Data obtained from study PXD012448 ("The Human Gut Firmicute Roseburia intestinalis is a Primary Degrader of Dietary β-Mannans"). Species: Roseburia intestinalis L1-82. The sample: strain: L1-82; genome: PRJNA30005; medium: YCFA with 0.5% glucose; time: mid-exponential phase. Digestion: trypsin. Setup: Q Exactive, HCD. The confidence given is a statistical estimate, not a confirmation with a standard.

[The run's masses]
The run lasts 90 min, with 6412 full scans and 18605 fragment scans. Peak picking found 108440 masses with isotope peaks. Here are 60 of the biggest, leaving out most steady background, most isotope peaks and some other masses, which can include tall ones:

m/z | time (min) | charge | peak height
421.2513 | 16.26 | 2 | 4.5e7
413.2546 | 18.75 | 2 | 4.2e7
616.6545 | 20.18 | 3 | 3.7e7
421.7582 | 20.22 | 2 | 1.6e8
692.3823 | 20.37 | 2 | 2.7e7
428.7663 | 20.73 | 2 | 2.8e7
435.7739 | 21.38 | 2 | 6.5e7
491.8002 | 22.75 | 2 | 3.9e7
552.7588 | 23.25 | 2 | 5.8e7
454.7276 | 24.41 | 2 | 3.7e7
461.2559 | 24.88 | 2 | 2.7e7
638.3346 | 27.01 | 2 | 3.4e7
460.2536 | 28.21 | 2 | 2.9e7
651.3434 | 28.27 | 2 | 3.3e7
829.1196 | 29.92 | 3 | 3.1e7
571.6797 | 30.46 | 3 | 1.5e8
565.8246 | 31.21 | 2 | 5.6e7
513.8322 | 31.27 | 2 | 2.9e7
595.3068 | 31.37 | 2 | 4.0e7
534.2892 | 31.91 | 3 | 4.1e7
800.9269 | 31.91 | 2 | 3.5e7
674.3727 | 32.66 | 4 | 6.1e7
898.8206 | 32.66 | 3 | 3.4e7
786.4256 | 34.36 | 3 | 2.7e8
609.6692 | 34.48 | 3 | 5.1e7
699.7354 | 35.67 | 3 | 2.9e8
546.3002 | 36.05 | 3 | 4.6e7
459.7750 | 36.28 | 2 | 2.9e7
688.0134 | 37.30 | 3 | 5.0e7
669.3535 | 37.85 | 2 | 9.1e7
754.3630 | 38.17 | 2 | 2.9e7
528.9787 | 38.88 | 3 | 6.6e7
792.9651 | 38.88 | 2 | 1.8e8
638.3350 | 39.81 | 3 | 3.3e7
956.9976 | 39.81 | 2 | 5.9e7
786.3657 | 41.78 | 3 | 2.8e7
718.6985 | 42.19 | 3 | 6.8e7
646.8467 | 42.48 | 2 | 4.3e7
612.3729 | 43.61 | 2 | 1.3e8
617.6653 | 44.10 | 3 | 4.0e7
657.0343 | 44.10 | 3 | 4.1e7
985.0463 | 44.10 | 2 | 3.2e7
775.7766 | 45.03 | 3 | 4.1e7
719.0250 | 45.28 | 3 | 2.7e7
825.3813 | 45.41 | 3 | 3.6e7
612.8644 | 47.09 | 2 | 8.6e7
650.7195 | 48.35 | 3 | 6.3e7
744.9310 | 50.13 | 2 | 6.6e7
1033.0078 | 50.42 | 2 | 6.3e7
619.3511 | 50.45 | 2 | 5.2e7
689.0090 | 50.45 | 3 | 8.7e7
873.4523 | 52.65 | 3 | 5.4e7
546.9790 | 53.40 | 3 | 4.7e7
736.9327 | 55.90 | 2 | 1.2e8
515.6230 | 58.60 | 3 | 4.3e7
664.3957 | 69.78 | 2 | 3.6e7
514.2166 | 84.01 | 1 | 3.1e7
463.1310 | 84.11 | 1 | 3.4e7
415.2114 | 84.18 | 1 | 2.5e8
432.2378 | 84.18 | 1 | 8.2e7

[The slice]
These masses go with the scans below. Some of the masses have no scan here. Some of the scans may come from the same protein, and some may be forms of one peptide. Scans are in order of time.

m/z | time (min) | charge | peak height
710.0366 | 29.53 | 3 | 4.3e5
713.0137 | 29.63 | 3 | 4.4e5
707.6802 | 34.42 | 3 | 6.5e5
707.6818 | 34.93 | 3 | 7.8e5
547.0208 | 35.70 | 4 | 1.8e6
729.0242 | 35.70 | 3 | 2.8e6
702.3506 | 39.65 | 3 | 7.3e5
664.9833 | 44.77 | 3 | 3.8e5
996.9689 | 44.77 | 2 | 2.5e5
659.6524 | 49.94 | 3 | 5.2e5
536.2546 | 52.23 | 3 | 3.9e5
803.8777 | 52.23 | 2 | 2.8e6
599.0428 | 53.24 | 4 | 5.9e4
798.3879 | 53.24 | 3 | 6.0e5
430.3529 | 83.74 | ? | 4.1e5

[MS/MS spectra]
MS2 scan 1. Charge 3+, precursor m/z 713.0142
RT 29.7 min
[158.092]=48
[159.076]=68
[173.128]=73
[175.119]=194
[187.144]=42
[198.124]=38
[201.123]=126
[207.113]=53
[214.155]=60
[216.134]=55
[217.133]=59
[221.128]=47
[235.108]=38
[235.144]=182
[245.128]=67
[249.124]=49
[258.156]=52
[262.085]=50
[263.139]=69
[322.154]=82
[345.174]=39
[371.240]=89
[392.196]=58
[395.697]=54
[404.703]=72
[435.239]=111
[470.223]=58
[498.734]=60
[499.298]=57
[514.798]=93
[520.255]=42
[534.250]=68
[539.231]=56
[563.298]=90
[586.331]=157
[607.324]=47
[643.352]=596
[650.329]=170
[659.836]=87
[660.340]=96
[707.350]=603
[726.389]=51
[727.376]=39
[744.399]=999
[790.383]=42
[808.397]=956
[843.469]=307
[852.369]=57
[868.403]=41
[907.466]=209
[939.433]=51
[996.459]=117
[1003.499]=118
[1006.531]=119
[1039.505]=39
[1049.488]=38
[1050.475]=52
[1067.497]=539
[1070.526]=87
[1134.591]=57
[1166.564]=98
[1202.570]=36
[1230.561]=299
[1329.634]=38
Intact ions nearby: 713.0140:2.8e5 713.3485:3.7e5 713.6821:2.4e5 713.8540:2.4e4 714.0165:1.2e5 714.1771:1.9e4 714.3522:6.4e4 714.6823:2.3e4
Best hit: KSPFFM[+15.9949]NAGAYVTGSQLM[+15.9949]R
Certainty: 0.99
Marked peaks: 175.119 y1; 322.154 y2; 435.239 y3; 563.298 y4; 650.329 y5; 707.350 y6; 808.397 y7; 404.703 y7^2+; 907.466 y8; 1070.526 y9; 216.134 b2; 607.324 b5; 868.403 b7; 939.433 b8; 470.223 b8^2+; 996.459 b9; 498.734 b9^2+; 1067.497 b10; 534.250 b10^2+; 1230.561 b11; 1329.634 b12; 158.092 y1-NH3; 258.156 y2-CH4SO; 371.240 y3-CH4SO; 499.298 y4-CH4SO; 586.331 y5-CH4SO; 643.352 y6-CH4SO; 345.174 y6-H2O^2+; 744.399 y7-CH4SO; 790.383 y7-H2O; 395.697 y7-H2O^2+; 843.469 y8-CH4SO; 1006.531 y9-CH4SO; 1134.591 y11-CH4SO; 198.124 b2-H2O; 1003.499 b10-CH4SO; 1049.488 b10-H2O; 1050.475 b10-NH3; 1166.564 b11-CH4SO; 1039.505 a10; 1202.570 a11; 159.076 internal TG; 173.128 internal VT-CO; 201.123 internal VT; 207.113 internal AY-CO; 217.133 internal PF-CO; 235.108 internal AY; 235.144 internal YV-CO; 245.128 internal PF; 262.085 internal M[+15.9949]N; 263.139 internal YV; 392.196 internal PFF; 539.231 internal PFFM[+15.9949]

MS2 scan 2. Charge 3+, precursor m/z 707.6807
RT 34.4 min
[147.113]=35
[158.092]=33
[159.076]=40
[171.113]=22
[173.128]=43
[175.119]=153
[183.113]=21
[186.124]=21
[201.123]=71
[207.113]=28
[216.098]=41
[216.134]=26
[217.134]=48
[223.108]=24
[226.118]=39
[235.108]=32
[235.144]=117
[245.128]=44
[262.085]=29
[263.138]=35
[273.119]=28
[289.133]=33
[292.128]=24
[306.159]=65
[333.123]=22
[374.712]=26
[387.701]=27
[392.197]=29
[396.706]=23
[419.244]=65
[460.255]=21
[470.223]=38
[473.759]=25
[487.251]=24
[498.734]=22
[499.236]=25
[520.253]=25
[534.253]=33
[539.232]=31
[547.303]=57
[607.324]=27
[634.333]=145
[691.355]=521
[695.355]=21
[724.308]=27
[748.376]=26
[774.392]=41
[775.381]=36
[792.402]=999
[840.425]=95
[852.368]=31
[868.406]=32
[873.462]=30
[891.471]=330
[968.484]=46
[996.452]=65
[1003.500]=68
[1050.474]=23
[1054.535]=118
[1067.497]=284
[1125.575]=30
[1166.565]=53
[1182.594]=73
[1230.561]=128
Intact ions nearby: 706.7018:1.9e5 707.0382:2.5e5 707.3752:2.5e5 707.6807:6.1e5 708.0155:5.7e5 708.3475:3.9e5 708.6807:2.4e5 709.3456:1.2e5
Compared with scan 1, this peptide measures about 16.00 Da lighter. Shared peaks include scan 1's b7, b8^2+, b9, b9^2+, b10, b10^2+, b11 and y1. Shifted by that mass: that scan's y2 to 306.159, y3 to 419.244, y4 to 547.303, y5 to 634.333, y6 to 691.355.
Best hit: KSPFFM[+15.9949]NAGAYVTGSQLMR
Certainty: 0.99
Marked peaks: 175.119 y1; 306.159 y2; 419.244 y3; 547.303 y4; 634.333 y5; 691.355 y6; 792.402 y7; 396.706 y7^2+; 891.471 y8; 1054.535 y9; 1125.575 y10; 1182.594 y11; 216.134 b2; 460.255 b4; 607.324 b5; 868.406 b7; 470.223 b8^2+; 996.452 b9; 498.734 b9^2+; 1067.497 b10; 534.253 b10^2+; 1230.561 b11; 158.092 y1-NH3; 289.133 y2-NH3; 774.392 y7-H2O; 775.381 y7-NH3; 387.701 y7-H2O^2+; 873.462 y8-H2O; 1003.500 b10-CH4SO; 1050.474 b10-NH3; 1166.565 b11-CH4SO; 159.076 internal TG; 173.128 internal VT-CO; 183.113 internal VT-H2O; 201.123 internal VT; 207.113 internal AY-CO; 216.098 internal SQ; 217.134 internal PF-CO; 235.108 internal AY; 235.144 internal YV-CO; 245.128 internal PF; 262.085 internal M[+15.9949]N; 263.138 internal YV; 273.119 internal GSQ; 292.128 internal GAY; 333.123 internal M[+15.9949]NA; 392.197 internal PFF; 539.232 internal PFFM[+15.9949]; 724.308 internal PFFM[+15.9949]NA; 499.236 b9^2+ M+1

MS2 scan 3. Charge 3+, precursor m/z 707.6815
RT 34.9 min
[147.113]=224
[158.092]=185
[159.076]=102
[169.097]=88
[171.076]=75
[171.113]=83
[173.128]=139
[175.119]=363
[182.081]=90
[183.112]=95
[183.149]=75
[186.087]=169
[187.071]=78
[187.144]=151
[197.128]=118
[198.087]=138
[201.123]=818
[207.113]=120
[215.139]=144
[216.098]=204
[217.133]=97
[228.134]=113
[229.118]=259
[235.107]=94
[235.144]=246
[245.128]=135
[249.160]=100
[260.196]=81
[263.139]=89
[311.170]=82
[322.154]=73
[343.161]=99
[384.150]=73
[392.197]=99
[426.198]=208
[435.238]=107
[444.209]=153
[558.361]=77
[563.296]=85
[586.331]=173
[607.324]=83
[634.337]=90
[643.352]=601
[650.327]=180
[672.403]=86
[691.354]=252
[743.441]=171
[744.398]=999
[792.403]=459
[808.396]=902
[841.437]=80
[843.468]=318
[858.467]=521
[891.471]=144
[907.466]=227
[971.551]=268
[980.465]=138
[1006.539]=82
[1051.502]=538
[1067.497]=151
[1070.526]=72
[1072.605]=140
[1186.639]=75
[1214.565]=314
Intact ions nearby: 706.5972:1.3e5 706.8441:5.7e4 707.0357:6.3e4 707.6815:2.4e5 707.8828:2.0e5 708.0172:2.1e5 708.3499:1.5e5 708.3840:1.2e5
Relative to scan 1, the neutral mass is about 16.00 Da lighter. The peaks in common include scan 1's y1, y2, y3, y4, y5, y7, y8 and y9. Shifted by that mass: that scan's b9 to 980.465, b10 to 1051.502, b11 to 1214.565.
Best hit: KSPFFMNAGAYVTGSQLM[+15.9949]R
Certainty: 0.99
Marked peaks: 175.119 y1; 322.154 y2; 435.238 y3; 563.296 y4; 650.327 y5; 808.396 y7; 907.466 y8; 1070.526 y9; 607.324 b5; 980.465 b9; 1051.502 b10; 1214.565 b11; 158.092 y1-NH3; 586.331 y5-CH4SO; 643.352 y6-CH4SO; 744.398 y7-CH4SO; 843.468 y8-CH4SO; 392.197 internal PFF

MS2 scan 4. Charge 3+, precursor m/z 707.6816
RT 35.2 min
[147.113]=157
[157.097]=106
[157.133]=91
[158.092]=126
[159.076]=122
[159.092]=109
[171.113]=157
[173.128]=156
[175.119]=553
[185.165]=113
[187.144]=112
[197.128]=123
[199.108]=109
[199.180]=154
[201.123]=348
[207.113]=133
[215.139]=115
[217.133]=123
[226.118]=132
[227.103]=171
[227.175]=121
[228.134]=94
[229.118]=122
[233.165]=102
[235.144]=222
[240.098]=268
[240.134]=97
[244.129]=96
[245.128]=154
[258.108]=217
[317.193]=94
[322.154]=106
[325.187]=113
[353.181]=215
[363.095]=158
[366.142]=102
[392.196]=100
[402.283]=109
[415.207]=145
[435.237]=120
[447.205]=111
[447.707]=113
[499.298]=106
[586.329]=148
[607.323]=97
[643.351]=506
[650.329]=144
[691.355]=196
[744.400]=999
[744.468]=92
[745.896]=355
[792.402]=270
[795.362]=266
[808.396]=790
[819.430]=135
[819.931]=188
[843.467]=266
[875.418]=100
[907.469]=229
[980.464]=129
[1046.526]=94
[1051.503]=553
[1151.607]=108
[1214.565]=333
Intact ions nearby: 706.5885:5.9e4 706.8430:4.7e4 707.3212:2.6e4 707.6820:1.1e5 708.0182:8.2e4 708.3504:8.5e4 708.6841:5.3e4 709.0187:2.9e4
Same precursor as scan 3 and at about the same time. The peaks in common include that scan's b10, b11, y1, y2, y3, y5, y7 and y8.
Best hit: KSPFFMNAGAYVTGSQLM[+15.9949]R
Certainty: 0.99
Marked peaks: 175.119 y1; 322.154 y2; 435.237 y3; 650.329 y5; 808.396 y7; 907.469 y8; 157.097 b3^2+; 607.323 b5; 980.464 b9; 1051.503 b10; 1214.565 b11; 158.092 y1-NH3; 499.298 y4-CH4SO; 586.329 y5-CH4SO; 643.351 y6-CH4SO; 744.400 y7-CH4SO; 843.467 y8-CH4SO; 199.108 b2-NH3; 392.196 internal PFF

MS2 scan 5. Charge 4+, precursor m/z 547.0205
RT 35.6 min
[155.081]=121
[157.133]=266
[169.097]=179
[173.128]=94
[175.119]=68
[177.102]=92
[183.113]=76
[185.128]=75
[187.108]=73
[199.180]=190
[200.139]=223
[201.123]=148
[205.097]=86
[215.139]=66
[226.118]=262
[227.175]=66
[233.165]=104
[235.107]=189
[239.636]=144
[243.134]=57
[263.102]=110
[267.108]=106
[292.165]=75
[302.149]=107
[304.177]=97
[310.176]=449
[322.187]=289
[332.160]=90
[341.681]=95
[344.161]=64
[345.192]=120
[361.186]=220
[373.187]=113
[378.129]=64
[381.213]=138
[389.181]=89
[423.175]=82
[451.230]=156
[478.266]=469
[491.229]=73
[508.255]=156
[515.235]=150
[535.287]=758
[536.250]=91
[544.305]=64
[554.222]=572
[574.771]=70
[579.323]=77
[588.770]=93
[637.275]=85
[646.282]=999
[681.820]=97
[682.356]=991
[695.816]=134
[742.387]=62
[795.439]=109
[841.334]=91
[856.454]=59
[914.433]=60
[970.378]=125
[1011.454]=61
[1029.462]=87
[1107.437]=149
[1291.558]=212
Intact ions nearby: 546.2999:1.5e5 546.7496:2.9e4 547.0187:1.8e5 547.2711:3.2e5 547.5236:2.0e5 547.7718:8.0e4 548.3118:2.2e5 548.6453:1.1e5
Best hit: AIHEKYGDDFDVLFGPAYK
Certainty: 0.99
Marked peaks: 310.176 y2; 381.213 y3; 478.266 y4; 239.636 y4^2+; 535.287 y5; 682.356 y6; 341.681 y6^2+; 795.439 y7; 185.128 b2; 322.187 b3; 451.230 b4; 226.118 b4^2+; 579.323 b5; 742.387 b6; 914.433 b8; 1029.462 b9; 515.235 b9^2+; 588.770 b10^2+; 1291.558 b11; 646.282 b11^2+; 695.816 b12^2+; 292.165 y2-H2O; 304.177 b3-H2O; 1011.454 b9-H2O; 637.275 b11-H2O^2+; 157.133 a2; 155.081 internal GP; 169.097 internal PA; 177.102 internal FG-CO; 205.097 internal FG; 235.107 internal AY; 263.102 internal DF; 267.108 internal HE; 302.149 internal FGP; 332.160 internal PAY; 373.187 internal FGPA; 378.129 internal DDF; 389.181 internal GPAY

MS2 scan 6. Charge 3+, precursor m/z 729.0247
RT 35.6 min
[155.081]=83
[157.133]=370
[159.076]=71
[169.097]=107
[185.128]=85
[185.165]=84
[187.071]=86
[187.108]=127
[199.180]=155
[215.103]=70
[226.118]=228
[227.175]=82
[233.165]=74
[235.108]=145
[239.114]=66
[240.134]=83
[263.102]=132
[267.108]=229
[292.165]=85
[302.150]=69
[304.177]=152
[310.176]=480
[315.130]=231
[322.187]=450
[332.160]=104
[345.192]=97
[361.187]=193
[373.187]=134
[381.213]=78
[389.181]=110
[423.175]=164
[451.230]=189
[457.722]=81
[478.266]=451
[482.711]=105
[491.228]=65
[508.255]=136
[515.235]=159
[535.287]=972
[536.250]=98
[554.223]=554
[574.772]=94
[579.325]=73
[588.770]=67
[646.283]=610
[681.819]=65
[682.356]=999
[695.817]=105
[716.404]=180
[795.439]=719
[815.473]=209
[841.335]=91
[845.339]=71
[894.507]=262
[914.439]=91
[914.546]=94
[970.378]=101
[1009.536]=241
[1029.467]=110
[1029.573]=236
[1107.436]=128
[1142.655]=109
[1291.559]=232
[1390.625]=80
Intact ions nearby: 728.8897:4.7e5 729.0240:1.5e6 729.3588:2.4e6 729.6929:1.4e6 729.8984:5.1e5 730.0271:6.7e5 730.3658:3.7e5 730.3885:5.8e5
The same neutral mass as scan 5, at another charge and at about the same time. Shared peaks include scan 5's b11^2+, b12^2+, y2, y3, y4, y5, y6 and y7.
Best hit: AIHEKYGDDFDVLFGPAYK
Certainty: 0.99
Marked peaks: 310.176 y2; 381.213 y3; 478.266 y4; 535.287 y5; 682.356 y6; 795.439 y7; 894.507 y8; 1009.536 y9; 185.128 b2; 322.187 b3; 451.230 b4; 226.118 b4^2+; 579.325 b5; 914.439 b8; 457.722 b8^2+; 1029.467 b9; 515.235 b9^2+; 588.770 b10^2+; 1291.559 b11; 646.283 b11^2+; 1390.625 b12; 695.817 b12^2+; 292.165 y2-H2O; 304.177 b3-H2O; 157.133 a2; 155.081 internal GP; 169.097 internal PA; 187.108 internal DV-CO; 215.103 internal DV; 235.108 internal AY; 239.114 internal HE-CO; 263.102 internal DF; 267.108 internal HE; 302.150 internal FGP; 332.160 internal PAY; 373.187 internal FGPA; 389.181 internal GPAY

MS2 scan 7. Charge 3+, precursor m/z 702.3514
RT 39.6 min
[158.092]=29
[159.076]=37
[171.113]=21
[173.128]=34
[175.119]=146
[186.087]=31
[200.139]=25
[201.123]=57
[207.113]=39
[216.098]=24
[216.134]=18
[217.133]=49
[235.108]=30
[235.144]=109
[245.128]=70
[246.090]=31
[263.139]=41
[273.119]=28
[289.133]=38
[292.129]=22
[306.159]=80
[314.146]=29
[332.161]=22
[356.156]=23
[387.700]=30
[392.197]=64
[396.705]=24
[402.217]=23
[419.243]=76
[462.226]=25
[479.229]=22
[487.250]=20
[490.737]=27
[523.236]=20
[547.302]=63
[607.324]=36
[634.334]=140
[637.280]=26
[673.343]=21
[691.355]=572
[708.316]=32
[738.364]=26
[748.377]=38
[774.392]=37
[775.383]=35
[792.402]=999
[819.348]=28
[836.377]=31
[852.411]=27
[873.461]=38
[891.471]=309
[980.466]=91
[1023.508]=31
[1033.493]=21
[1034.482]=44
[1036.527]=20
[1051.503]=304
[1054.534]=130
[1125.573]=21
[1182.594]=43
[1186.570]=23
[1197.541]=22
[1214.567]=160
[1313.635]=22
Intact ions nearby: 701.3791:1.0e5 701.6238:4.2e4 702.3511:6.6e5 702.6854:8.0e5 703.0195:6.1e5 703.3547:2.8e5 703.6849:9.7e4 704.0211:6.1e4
Relative to scan 2, this peptide measures about 15.99 Da lighter. The peaks in common include scan 2's y5, y6, y7, y7^2+, y8, y9, y10 and y11. Moved by the same mass, divided by the ion's charge: scan 2's b7 to 852.411, b8^2+ to 462.226, b9 to 980.466, b9^2+ to 490.737, b10 to 1051.503.
Best hit: KSPFFMNAGAYVTGSQLMR
Certainty: 0.99
Marked peaks: 175.119 y1; 306.159 y2; 419.243 y3; 547.302 y4; 634.334 y5; 691.355 y6; 792.402 y7; 396.705 y7^2+; 891.471 y8; 1054.534 y9; 1125.573 y10; 1182.594 y11; 216.134 b2; 607.324 b5; 738.364 b6; 852.411 b7; 462.226 b8^2+; 980.466 b9; 490.737 b9^2+; 1051.503 b10; 1214.567 b11; 1313.635 b12; 158.092 y1-NH3; 289.133 y2-NH3; 402.217 y3-NH3; 673.343 y6-H2O; 774.392 y7-H2O; 775.383 y7-NH3; 387.700 y7-H2O^2+; 873.461 y8-H2O; 1036.527 y9-H2O; 1033.493 b10-H2O; 1034.482 b10-NH3; 1197.541 b11-NH3; 1023.508 a10; 1186.570 a11; 159.076 internal TG; 173.128 internal VT-CO; 186.087 internal NA; 201.123 internal VT; 207.113 internal AY-CO; 216.098 internal SQ; 217.133 internal PF-CO; 235.108 internal AY; 235.144 internal YV-CO; 245.128 internal PF; 246.090 internal MN; 263.139 internal YV; 273.119 internal GSQ; 292.129 internal GAY; 314.146 internal NAGA; 332.161 internal SPF; 392.197 internal PFF; 479.229 internal SPFF; 523.236 internal PFFM; 637.280 internal PFFMN; 708.316 internal PFFMNA

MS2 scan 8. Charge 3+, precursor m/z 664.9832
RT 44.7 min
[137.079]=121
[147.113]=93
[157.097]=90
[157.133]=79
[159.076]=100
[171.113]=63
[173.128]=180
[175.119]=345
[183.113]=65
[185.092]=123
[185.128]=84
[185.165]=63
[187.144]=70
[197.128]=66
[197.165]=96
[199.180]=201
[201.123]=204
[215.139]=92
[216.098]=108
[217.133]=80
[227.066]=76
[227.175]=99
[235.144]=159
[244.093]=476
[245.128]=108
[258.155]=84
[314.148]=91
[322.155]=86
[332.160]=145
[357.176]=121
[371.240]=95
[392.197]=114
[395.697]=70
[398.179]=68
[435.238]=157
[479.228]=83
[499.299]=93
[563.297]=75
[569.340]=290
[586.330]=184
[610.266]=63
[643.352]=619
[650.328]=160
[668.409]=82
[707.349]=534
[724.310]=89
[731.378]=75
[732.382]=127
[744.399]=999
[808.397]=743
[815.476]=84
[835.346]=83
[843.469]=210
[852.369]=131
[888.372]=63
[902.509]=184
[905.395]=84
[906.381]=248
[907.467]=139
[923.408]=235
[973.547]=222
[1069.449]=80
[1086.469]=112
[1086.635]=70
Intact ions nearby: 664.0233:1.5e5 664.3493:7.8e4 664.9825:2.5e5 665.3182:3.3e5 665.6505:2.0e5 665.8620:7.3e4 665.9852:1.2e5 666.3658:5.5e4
Compared with scan 2, the neutral mass is about 128.09 Da lighter. The peaks in common include scan 2's y1. Moved by the same mass: scan 2's b4 to 332.160 (b3 here), b5 to 479.228 (b4 here).
Best hit: SPFFMNAGAYVTGSQLM[+15.9949]R
Certainty: 0.99
Marked peaks: 175.119 y1; 322.155 y2; 435.238 y3; 563.297 y4; 650.328 y5; 707.349 y6; 808.397 y7; 907.467 y8; 185.092 b2; 332.160 b3; 479.228 b4; 610.266 b5; 724.310 b6; 852.369 b8; 923.408 b9; 1086.469 b10; 258.155 y2-CH4SO; 371.240 y3-CH4SO; 499.299 y4-CH4SO; 586.330 y5-CH4SO; 643.352 y6-CH4SO; 744.399 y7-CH4SO; 395.697 y7-H2O^2+; 843.469 y8-CH4SO; 314.148 b3-H2O; 835.346 b8-NH3; 905.395 b9-H2O; 906.381 b9-NH3; 1069.449 b10-NH3; 157.097 a2; 392.197 internal PFF

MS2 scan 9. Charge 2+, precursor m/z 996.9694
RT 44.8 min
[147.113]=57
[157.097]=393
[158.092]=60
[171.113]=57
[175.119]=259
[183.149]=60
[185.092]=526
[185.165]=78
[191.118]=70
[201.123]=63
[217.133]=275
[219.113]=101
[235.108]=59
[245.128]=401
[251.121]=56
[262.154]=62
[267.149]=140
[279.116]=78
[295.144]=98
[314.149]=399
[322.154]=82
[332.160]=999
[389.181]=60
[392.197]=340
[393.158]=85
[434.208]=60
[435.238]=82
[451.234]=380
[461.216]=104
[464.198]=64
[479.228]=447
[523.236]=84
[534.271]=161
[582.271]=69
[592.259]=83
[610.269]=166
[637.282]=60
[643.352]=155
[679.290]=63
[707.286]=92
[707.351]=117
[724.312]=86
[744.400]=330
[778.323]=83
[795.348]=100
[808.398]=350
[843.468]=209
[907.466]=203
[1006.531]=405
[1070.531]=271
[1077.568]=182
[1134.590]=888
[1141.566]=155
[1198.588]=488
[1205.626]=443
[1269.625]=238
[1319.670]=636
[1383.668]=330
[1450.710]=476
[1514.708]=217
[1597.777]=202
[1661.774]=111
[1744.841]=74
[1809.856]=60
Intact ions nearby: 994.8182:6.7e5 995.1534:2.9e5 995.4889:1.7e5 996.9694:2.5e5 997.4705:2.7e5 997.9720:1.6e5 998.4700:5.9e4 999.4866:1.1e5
The same neutral mass as scan 8, in a different charge state and at about the same time. The peaks in common include that scan's b5, b6, y1, y2, y3, y6, y7 and y8.
Best hit: SPFFMNAGAYVTGSQLM[+15.9949]R
Certainty: 0.99
Marked peaks: 175.119 y1; 322.154 y2; 435.238 y3; 707.351 y6; 808.398 y7; 907.466 y8; 1070.531 y9; 1141.566 y10; 1198.588 y11; 1269.625 y12; 1383.668 y13; 1514.708 y14; 1661.774 y15; 185.092 b2; 332.160 b3; 479.228 b4; 610.269 b5; 724.312 b6; 795.348 b7; 158.092 y1-NH3; 643.352 y6-CH4SO; 744.400 y7-CH4SO; 843.468 y8-CH4SO; 1006.531 y9-CH4SO; 1077.568 y10-CH4SO; 1134.590 y11-CH4SO; 1205.626 y12-CH4SO; 1319.670 y13-CH4SO; 1450.710 y14-CH4SO; 1597.777 y15-CH4SO; 1744.841 y16-CH4SO; 314.149 b3-H2O; 461.216 b4-H2O; 592.259 b5-H2O; 707.286 b6-NH3; 778.323 b7-NH3; 157.097 a2; 451.234 a4; 582.271 a5; 201.123 internal VT; 217.133 internal PF-CO; 235.108 internal AY; 245.128 internal PF; 251.121 internal FM-CO; 267.149 internal FF-CO; 279.116 internal FM; 295.144 internal FF; 392.197 internal PFF; 393.158 internal FMN; 464.198 internal FMNA; 523.236 internal PFFM; 637.282 internal PFFMN

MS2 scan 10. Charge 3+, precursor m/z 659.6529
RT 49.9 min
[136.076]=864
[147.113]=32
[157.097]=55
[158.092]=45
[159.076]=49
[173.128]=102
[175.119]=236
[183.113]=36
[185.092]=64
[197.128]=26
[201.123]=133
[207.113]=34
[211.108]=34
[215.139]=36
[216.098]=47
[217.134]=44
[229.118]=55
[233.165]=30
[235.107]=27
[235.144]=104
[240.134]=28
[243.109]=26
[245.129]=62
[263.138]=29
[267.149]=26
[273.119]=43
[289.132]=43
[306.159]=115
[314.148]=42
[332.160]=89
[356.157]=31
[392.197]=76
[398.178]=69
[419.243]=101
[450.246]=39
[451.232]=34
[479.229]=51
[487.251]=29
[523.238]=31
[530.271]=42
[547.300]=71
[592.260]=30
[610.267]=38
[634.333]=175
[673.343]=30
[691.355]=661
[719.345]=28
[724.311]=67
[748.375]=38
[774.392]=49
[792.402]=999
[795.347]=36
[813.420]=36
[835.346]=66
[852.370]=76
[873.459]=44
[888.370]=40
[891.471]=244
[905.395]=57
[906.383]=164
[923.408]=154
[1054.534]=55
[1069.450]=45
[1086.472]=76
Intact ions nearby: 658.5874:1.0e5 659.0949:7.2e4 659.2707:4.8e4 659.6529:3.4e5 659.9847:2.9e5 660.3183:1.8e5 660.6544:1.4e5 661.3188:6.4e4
Compared with scan 9, this peptide measures about 15.99 Da lighter. The peaks in common include that scan's b2, b3, b4, b5, b6, b7 and y1. Moved by the same mass: scan 9's y2 to 306.159, y3 to 419.243, y6 to 691.355, y7 to 792.402, y8 to 891.471.
Best hit: SPFFMNAGAYVTGSQLMR
Certainty: 0.99
Marked peaks: 175.119 y1; 306.159 y2; 419.243 y3; 547.300 y4; 634.333 y5; 691.355 y6; 792.402 y7; 891.471 y8; 1054.534 y9; 185.092 b2; 332.160 b3; 479.229 b4; 610.267 b5; 724.311 b6; 795.347 b7; 852.370 b8; 923.408 b9; 1086.472 b10; 158.092 y1-NH3; 289.132 y2-NH3; 530.271 y4-NH3; 673.343 y6-H2O; 774.392 y7-H2O; 873.459 y8-H2O; 314.148 b3-H2O; 592.260 b5-H2O; 835.346 b8-NH3; 905.395 b9-H2O; 906.383 b9-NH3; 1069.450 b10-NH3; 157.097 a2; 451.232 a4; 159.076 internal TG; 173.128 internal VT-CO; 183.113 internal VT-H2O; 201.123 internal VT; 207.113 internal AY-CO; 216.098 internal SQ; 217.134 internal PF-CO; 235.107 internal AY; 235.144 internal YV-CO; 243.109 internal NAG; 245.129 internal PF; 263.138 internal YV; 273.119 internal GSQ; 392.197 internal PFF; 523.238 internal PFFM; 136.076 imm Y

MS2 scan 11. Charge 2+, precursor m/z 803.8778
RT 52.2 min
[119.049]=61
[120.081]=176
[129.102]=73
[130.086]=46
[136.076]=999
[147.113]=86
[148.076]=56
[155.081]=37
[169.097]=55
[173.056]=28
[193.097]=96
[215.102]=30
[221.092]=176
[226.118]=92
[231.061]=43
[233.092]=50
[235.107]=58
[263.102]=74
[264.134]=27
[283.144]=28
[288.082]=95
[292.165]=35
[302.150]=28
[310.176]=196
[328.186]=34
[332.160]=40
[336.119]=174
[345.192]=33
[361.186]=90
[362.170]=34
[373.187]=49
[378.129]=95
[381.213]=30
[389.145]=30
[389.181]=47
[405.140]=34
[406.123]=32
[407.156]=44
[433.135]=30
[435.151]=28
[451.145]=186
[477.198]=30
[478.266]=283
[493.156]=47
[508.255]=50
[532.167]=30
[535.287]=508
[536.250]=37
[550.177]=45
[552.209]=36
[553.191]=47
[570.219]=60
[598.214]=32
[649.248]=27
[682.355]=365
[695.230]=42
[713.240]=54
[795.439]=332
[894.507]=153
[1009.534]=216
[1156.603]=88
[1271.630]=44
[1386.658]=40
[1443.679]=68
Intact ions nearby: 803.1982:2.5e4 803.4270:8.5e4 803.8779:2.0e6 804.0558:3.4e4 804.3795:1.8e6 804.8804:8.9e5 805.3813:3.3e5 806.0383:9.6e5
Against scan 6, the neutral mass is about 578.31 Da lighter. Recurring here: scan 6's y2, y3, y4, y5, y6, y7, y8 and y9. Moved by the same mass: that scan's b8 to 336.119 (b3 here), b9 to 451.145 (b4 here), b11 to 713.240 (b6 here).
Best hit: YGDDFDVLFGPAYK
Certainty: 0.99
Marked peaks: 147.113 y1; 310.176 y2; 381.213 y3; 478.266 y4; 535.287 y5; 682.355 y6; 795.439 y7; 894.507 y8; 1009.534 y9; 1156.603 y10; 1271.630 y11; 1386.658 y12; 1443.679 y13; 221.092 b2; 336.119 b3; 451.145 b4; 598.214 b5; 713.240 b6; 129.102 y1-H2O; 130.086 y1-NH3; 292.165 y2-H2O; 433.135 b4-H2O; 695.230 b6-H2O; 193.097 a2; 570.219 a5; 155.081 internal GP; 169.097 internal PA; 173.056 internal GD; 215.102 internal DV; 226.118 internal GPA; 231.061 internal DD; 235.107 internal AY; 263.102 internal DF; 288.082 internal GDD; 302.150 internal FGP; 328.186 internal DVL; 332.160 internal PAY; 362.170 internal FDV; 373.187 internal FGPA; 378.129 internal DDF; 389.181 internal GPAY; 435.151 internal GDDF; 477.198 internal DFDV; 493.156 internal DDFD; 120.081 imm F; 136.076 imm Y

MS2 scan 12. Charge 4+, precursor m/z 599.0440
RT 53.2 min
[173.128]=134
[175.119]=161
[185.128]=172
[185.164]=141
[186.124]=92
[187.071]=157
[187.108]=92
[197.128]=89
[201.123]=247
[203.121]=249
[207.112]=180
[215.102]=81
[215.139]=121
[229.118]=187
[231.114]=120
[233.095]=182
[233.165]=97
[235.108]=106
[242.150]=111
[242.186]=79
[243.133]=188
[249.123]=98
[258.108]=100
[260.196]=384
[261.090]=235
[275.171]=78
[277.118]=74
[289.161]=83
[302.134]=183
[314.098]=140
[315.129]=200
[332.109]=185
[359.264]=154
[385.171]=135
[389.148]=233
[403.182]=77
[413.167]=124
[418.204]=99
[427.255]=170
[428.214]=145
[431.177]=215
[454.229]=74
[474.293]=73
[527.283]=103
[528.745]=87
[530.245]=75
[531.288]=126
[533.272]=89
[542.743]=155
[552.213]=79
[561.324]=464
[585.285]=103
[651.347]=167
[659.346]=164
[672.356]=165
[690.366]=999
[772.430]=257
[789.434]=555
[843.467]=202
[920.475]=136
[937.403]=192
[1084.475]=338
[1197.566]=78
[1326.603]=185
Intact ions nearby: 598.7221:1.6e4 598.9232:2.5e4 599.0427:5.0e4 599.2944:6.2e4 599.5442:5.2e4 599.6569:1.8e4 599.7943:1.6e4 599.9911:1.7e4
Best hit: MEQYKQEFIEFMVESDVLK
Certainty: 0.99
Marked peaks: 260.196 y2; 359.264 y3; 474.293 y4; 561.324 y5; 690.366 y6; 789.434 y7; 920.475 y8; 261.090 b2; 389.148 b3; 552.213 b4; 937.403 b7; 1084.475 b8; 542.743 b8^2+; 1197.566 b9; 1326.603 b10; 242.186 y2-H2O; 672.356 y6-H2O; 233.095 a2; 187.108 internal DV-CO; 201.123 internal VE-CO; 203.121 internal MV-CO; 215.102 internal DV; 215.139 internal IE-CO; 229.118 internal VE; 231.114 internal MV; 243.133 internal IE; 249.123 internal EF-CO; 258.108 internal EQ; 277.118 internal EF; 302.134 internal SDV; 314.098 internal ESD-H2O; 332.109 internal ESD; 431.177 internal VESD; 533.272 internal KQEF
Apparently also in the isolation window: DAQLVAENIALQLENR, charge 3, m/z 599.66; its peaks: 175.119 y1; 187.071 b2; 289.161 y2; 315.129 b3; 418.204 y3; 428.214 b4; 527.283 b5; 531.288 y4; 659.346 y5; 772.430 y6; 843.467 y7

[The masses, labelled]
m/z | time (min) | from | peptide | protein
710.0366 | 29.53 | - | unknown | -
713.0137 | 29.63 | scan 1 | KSPFFM[+15.9949]NAGAYVTGSQLM[+15.9949]R | pyrE
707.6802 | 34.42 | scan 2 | KSPFFM[+15.9949]NAGAYVTGSQLMR | pyrE
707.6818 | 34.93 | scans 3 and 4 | KSPFFMNAGAYVTGSQLM[+15.9949]R | pyrE
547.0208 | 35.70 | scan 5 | AIHEKYGDDFDVLFGPAYK | pyrE
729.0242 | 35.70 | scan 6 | AIHEKYGDDFDVLFGPAYK | pyrE
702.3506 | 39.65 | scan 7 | KSPFFMNAGAYVTGSQLMR | pyrE
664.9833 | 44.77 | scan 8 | SPFFMNAGAYVTGSQLM[+15.9949]R | pyrE
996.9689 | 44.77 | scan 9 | SPFFMNAGAYVTGSQLM[+15.9949]R | pyrE
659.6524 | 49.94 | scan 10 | SPFFMNAGAYVTGSQLMR | pyrE
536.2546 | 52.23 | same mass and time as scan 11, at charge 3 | YGDDFDVLFGPAYK | pyrE
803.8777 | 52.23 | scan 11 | YGDDFDVLFGPAYK | pyrE
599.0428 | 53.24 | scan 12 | MEQYKQEFIEFMVESDVLK | pyrE
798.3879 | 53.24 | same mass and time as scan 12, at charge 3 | MEQYKQEFIEFMVESDVLK | pyrE
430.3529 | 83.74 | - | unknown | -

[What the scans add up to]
- Scans 1, 2, 3, 4, 5, 6, 7, 8, 9, 10, 11 and 12: 5 peptides of Orotate phosphoribosyltransferase (pyrE, C7G737). These scans cover residues 37-55, 66-84 and 92-110 of its 262 residues.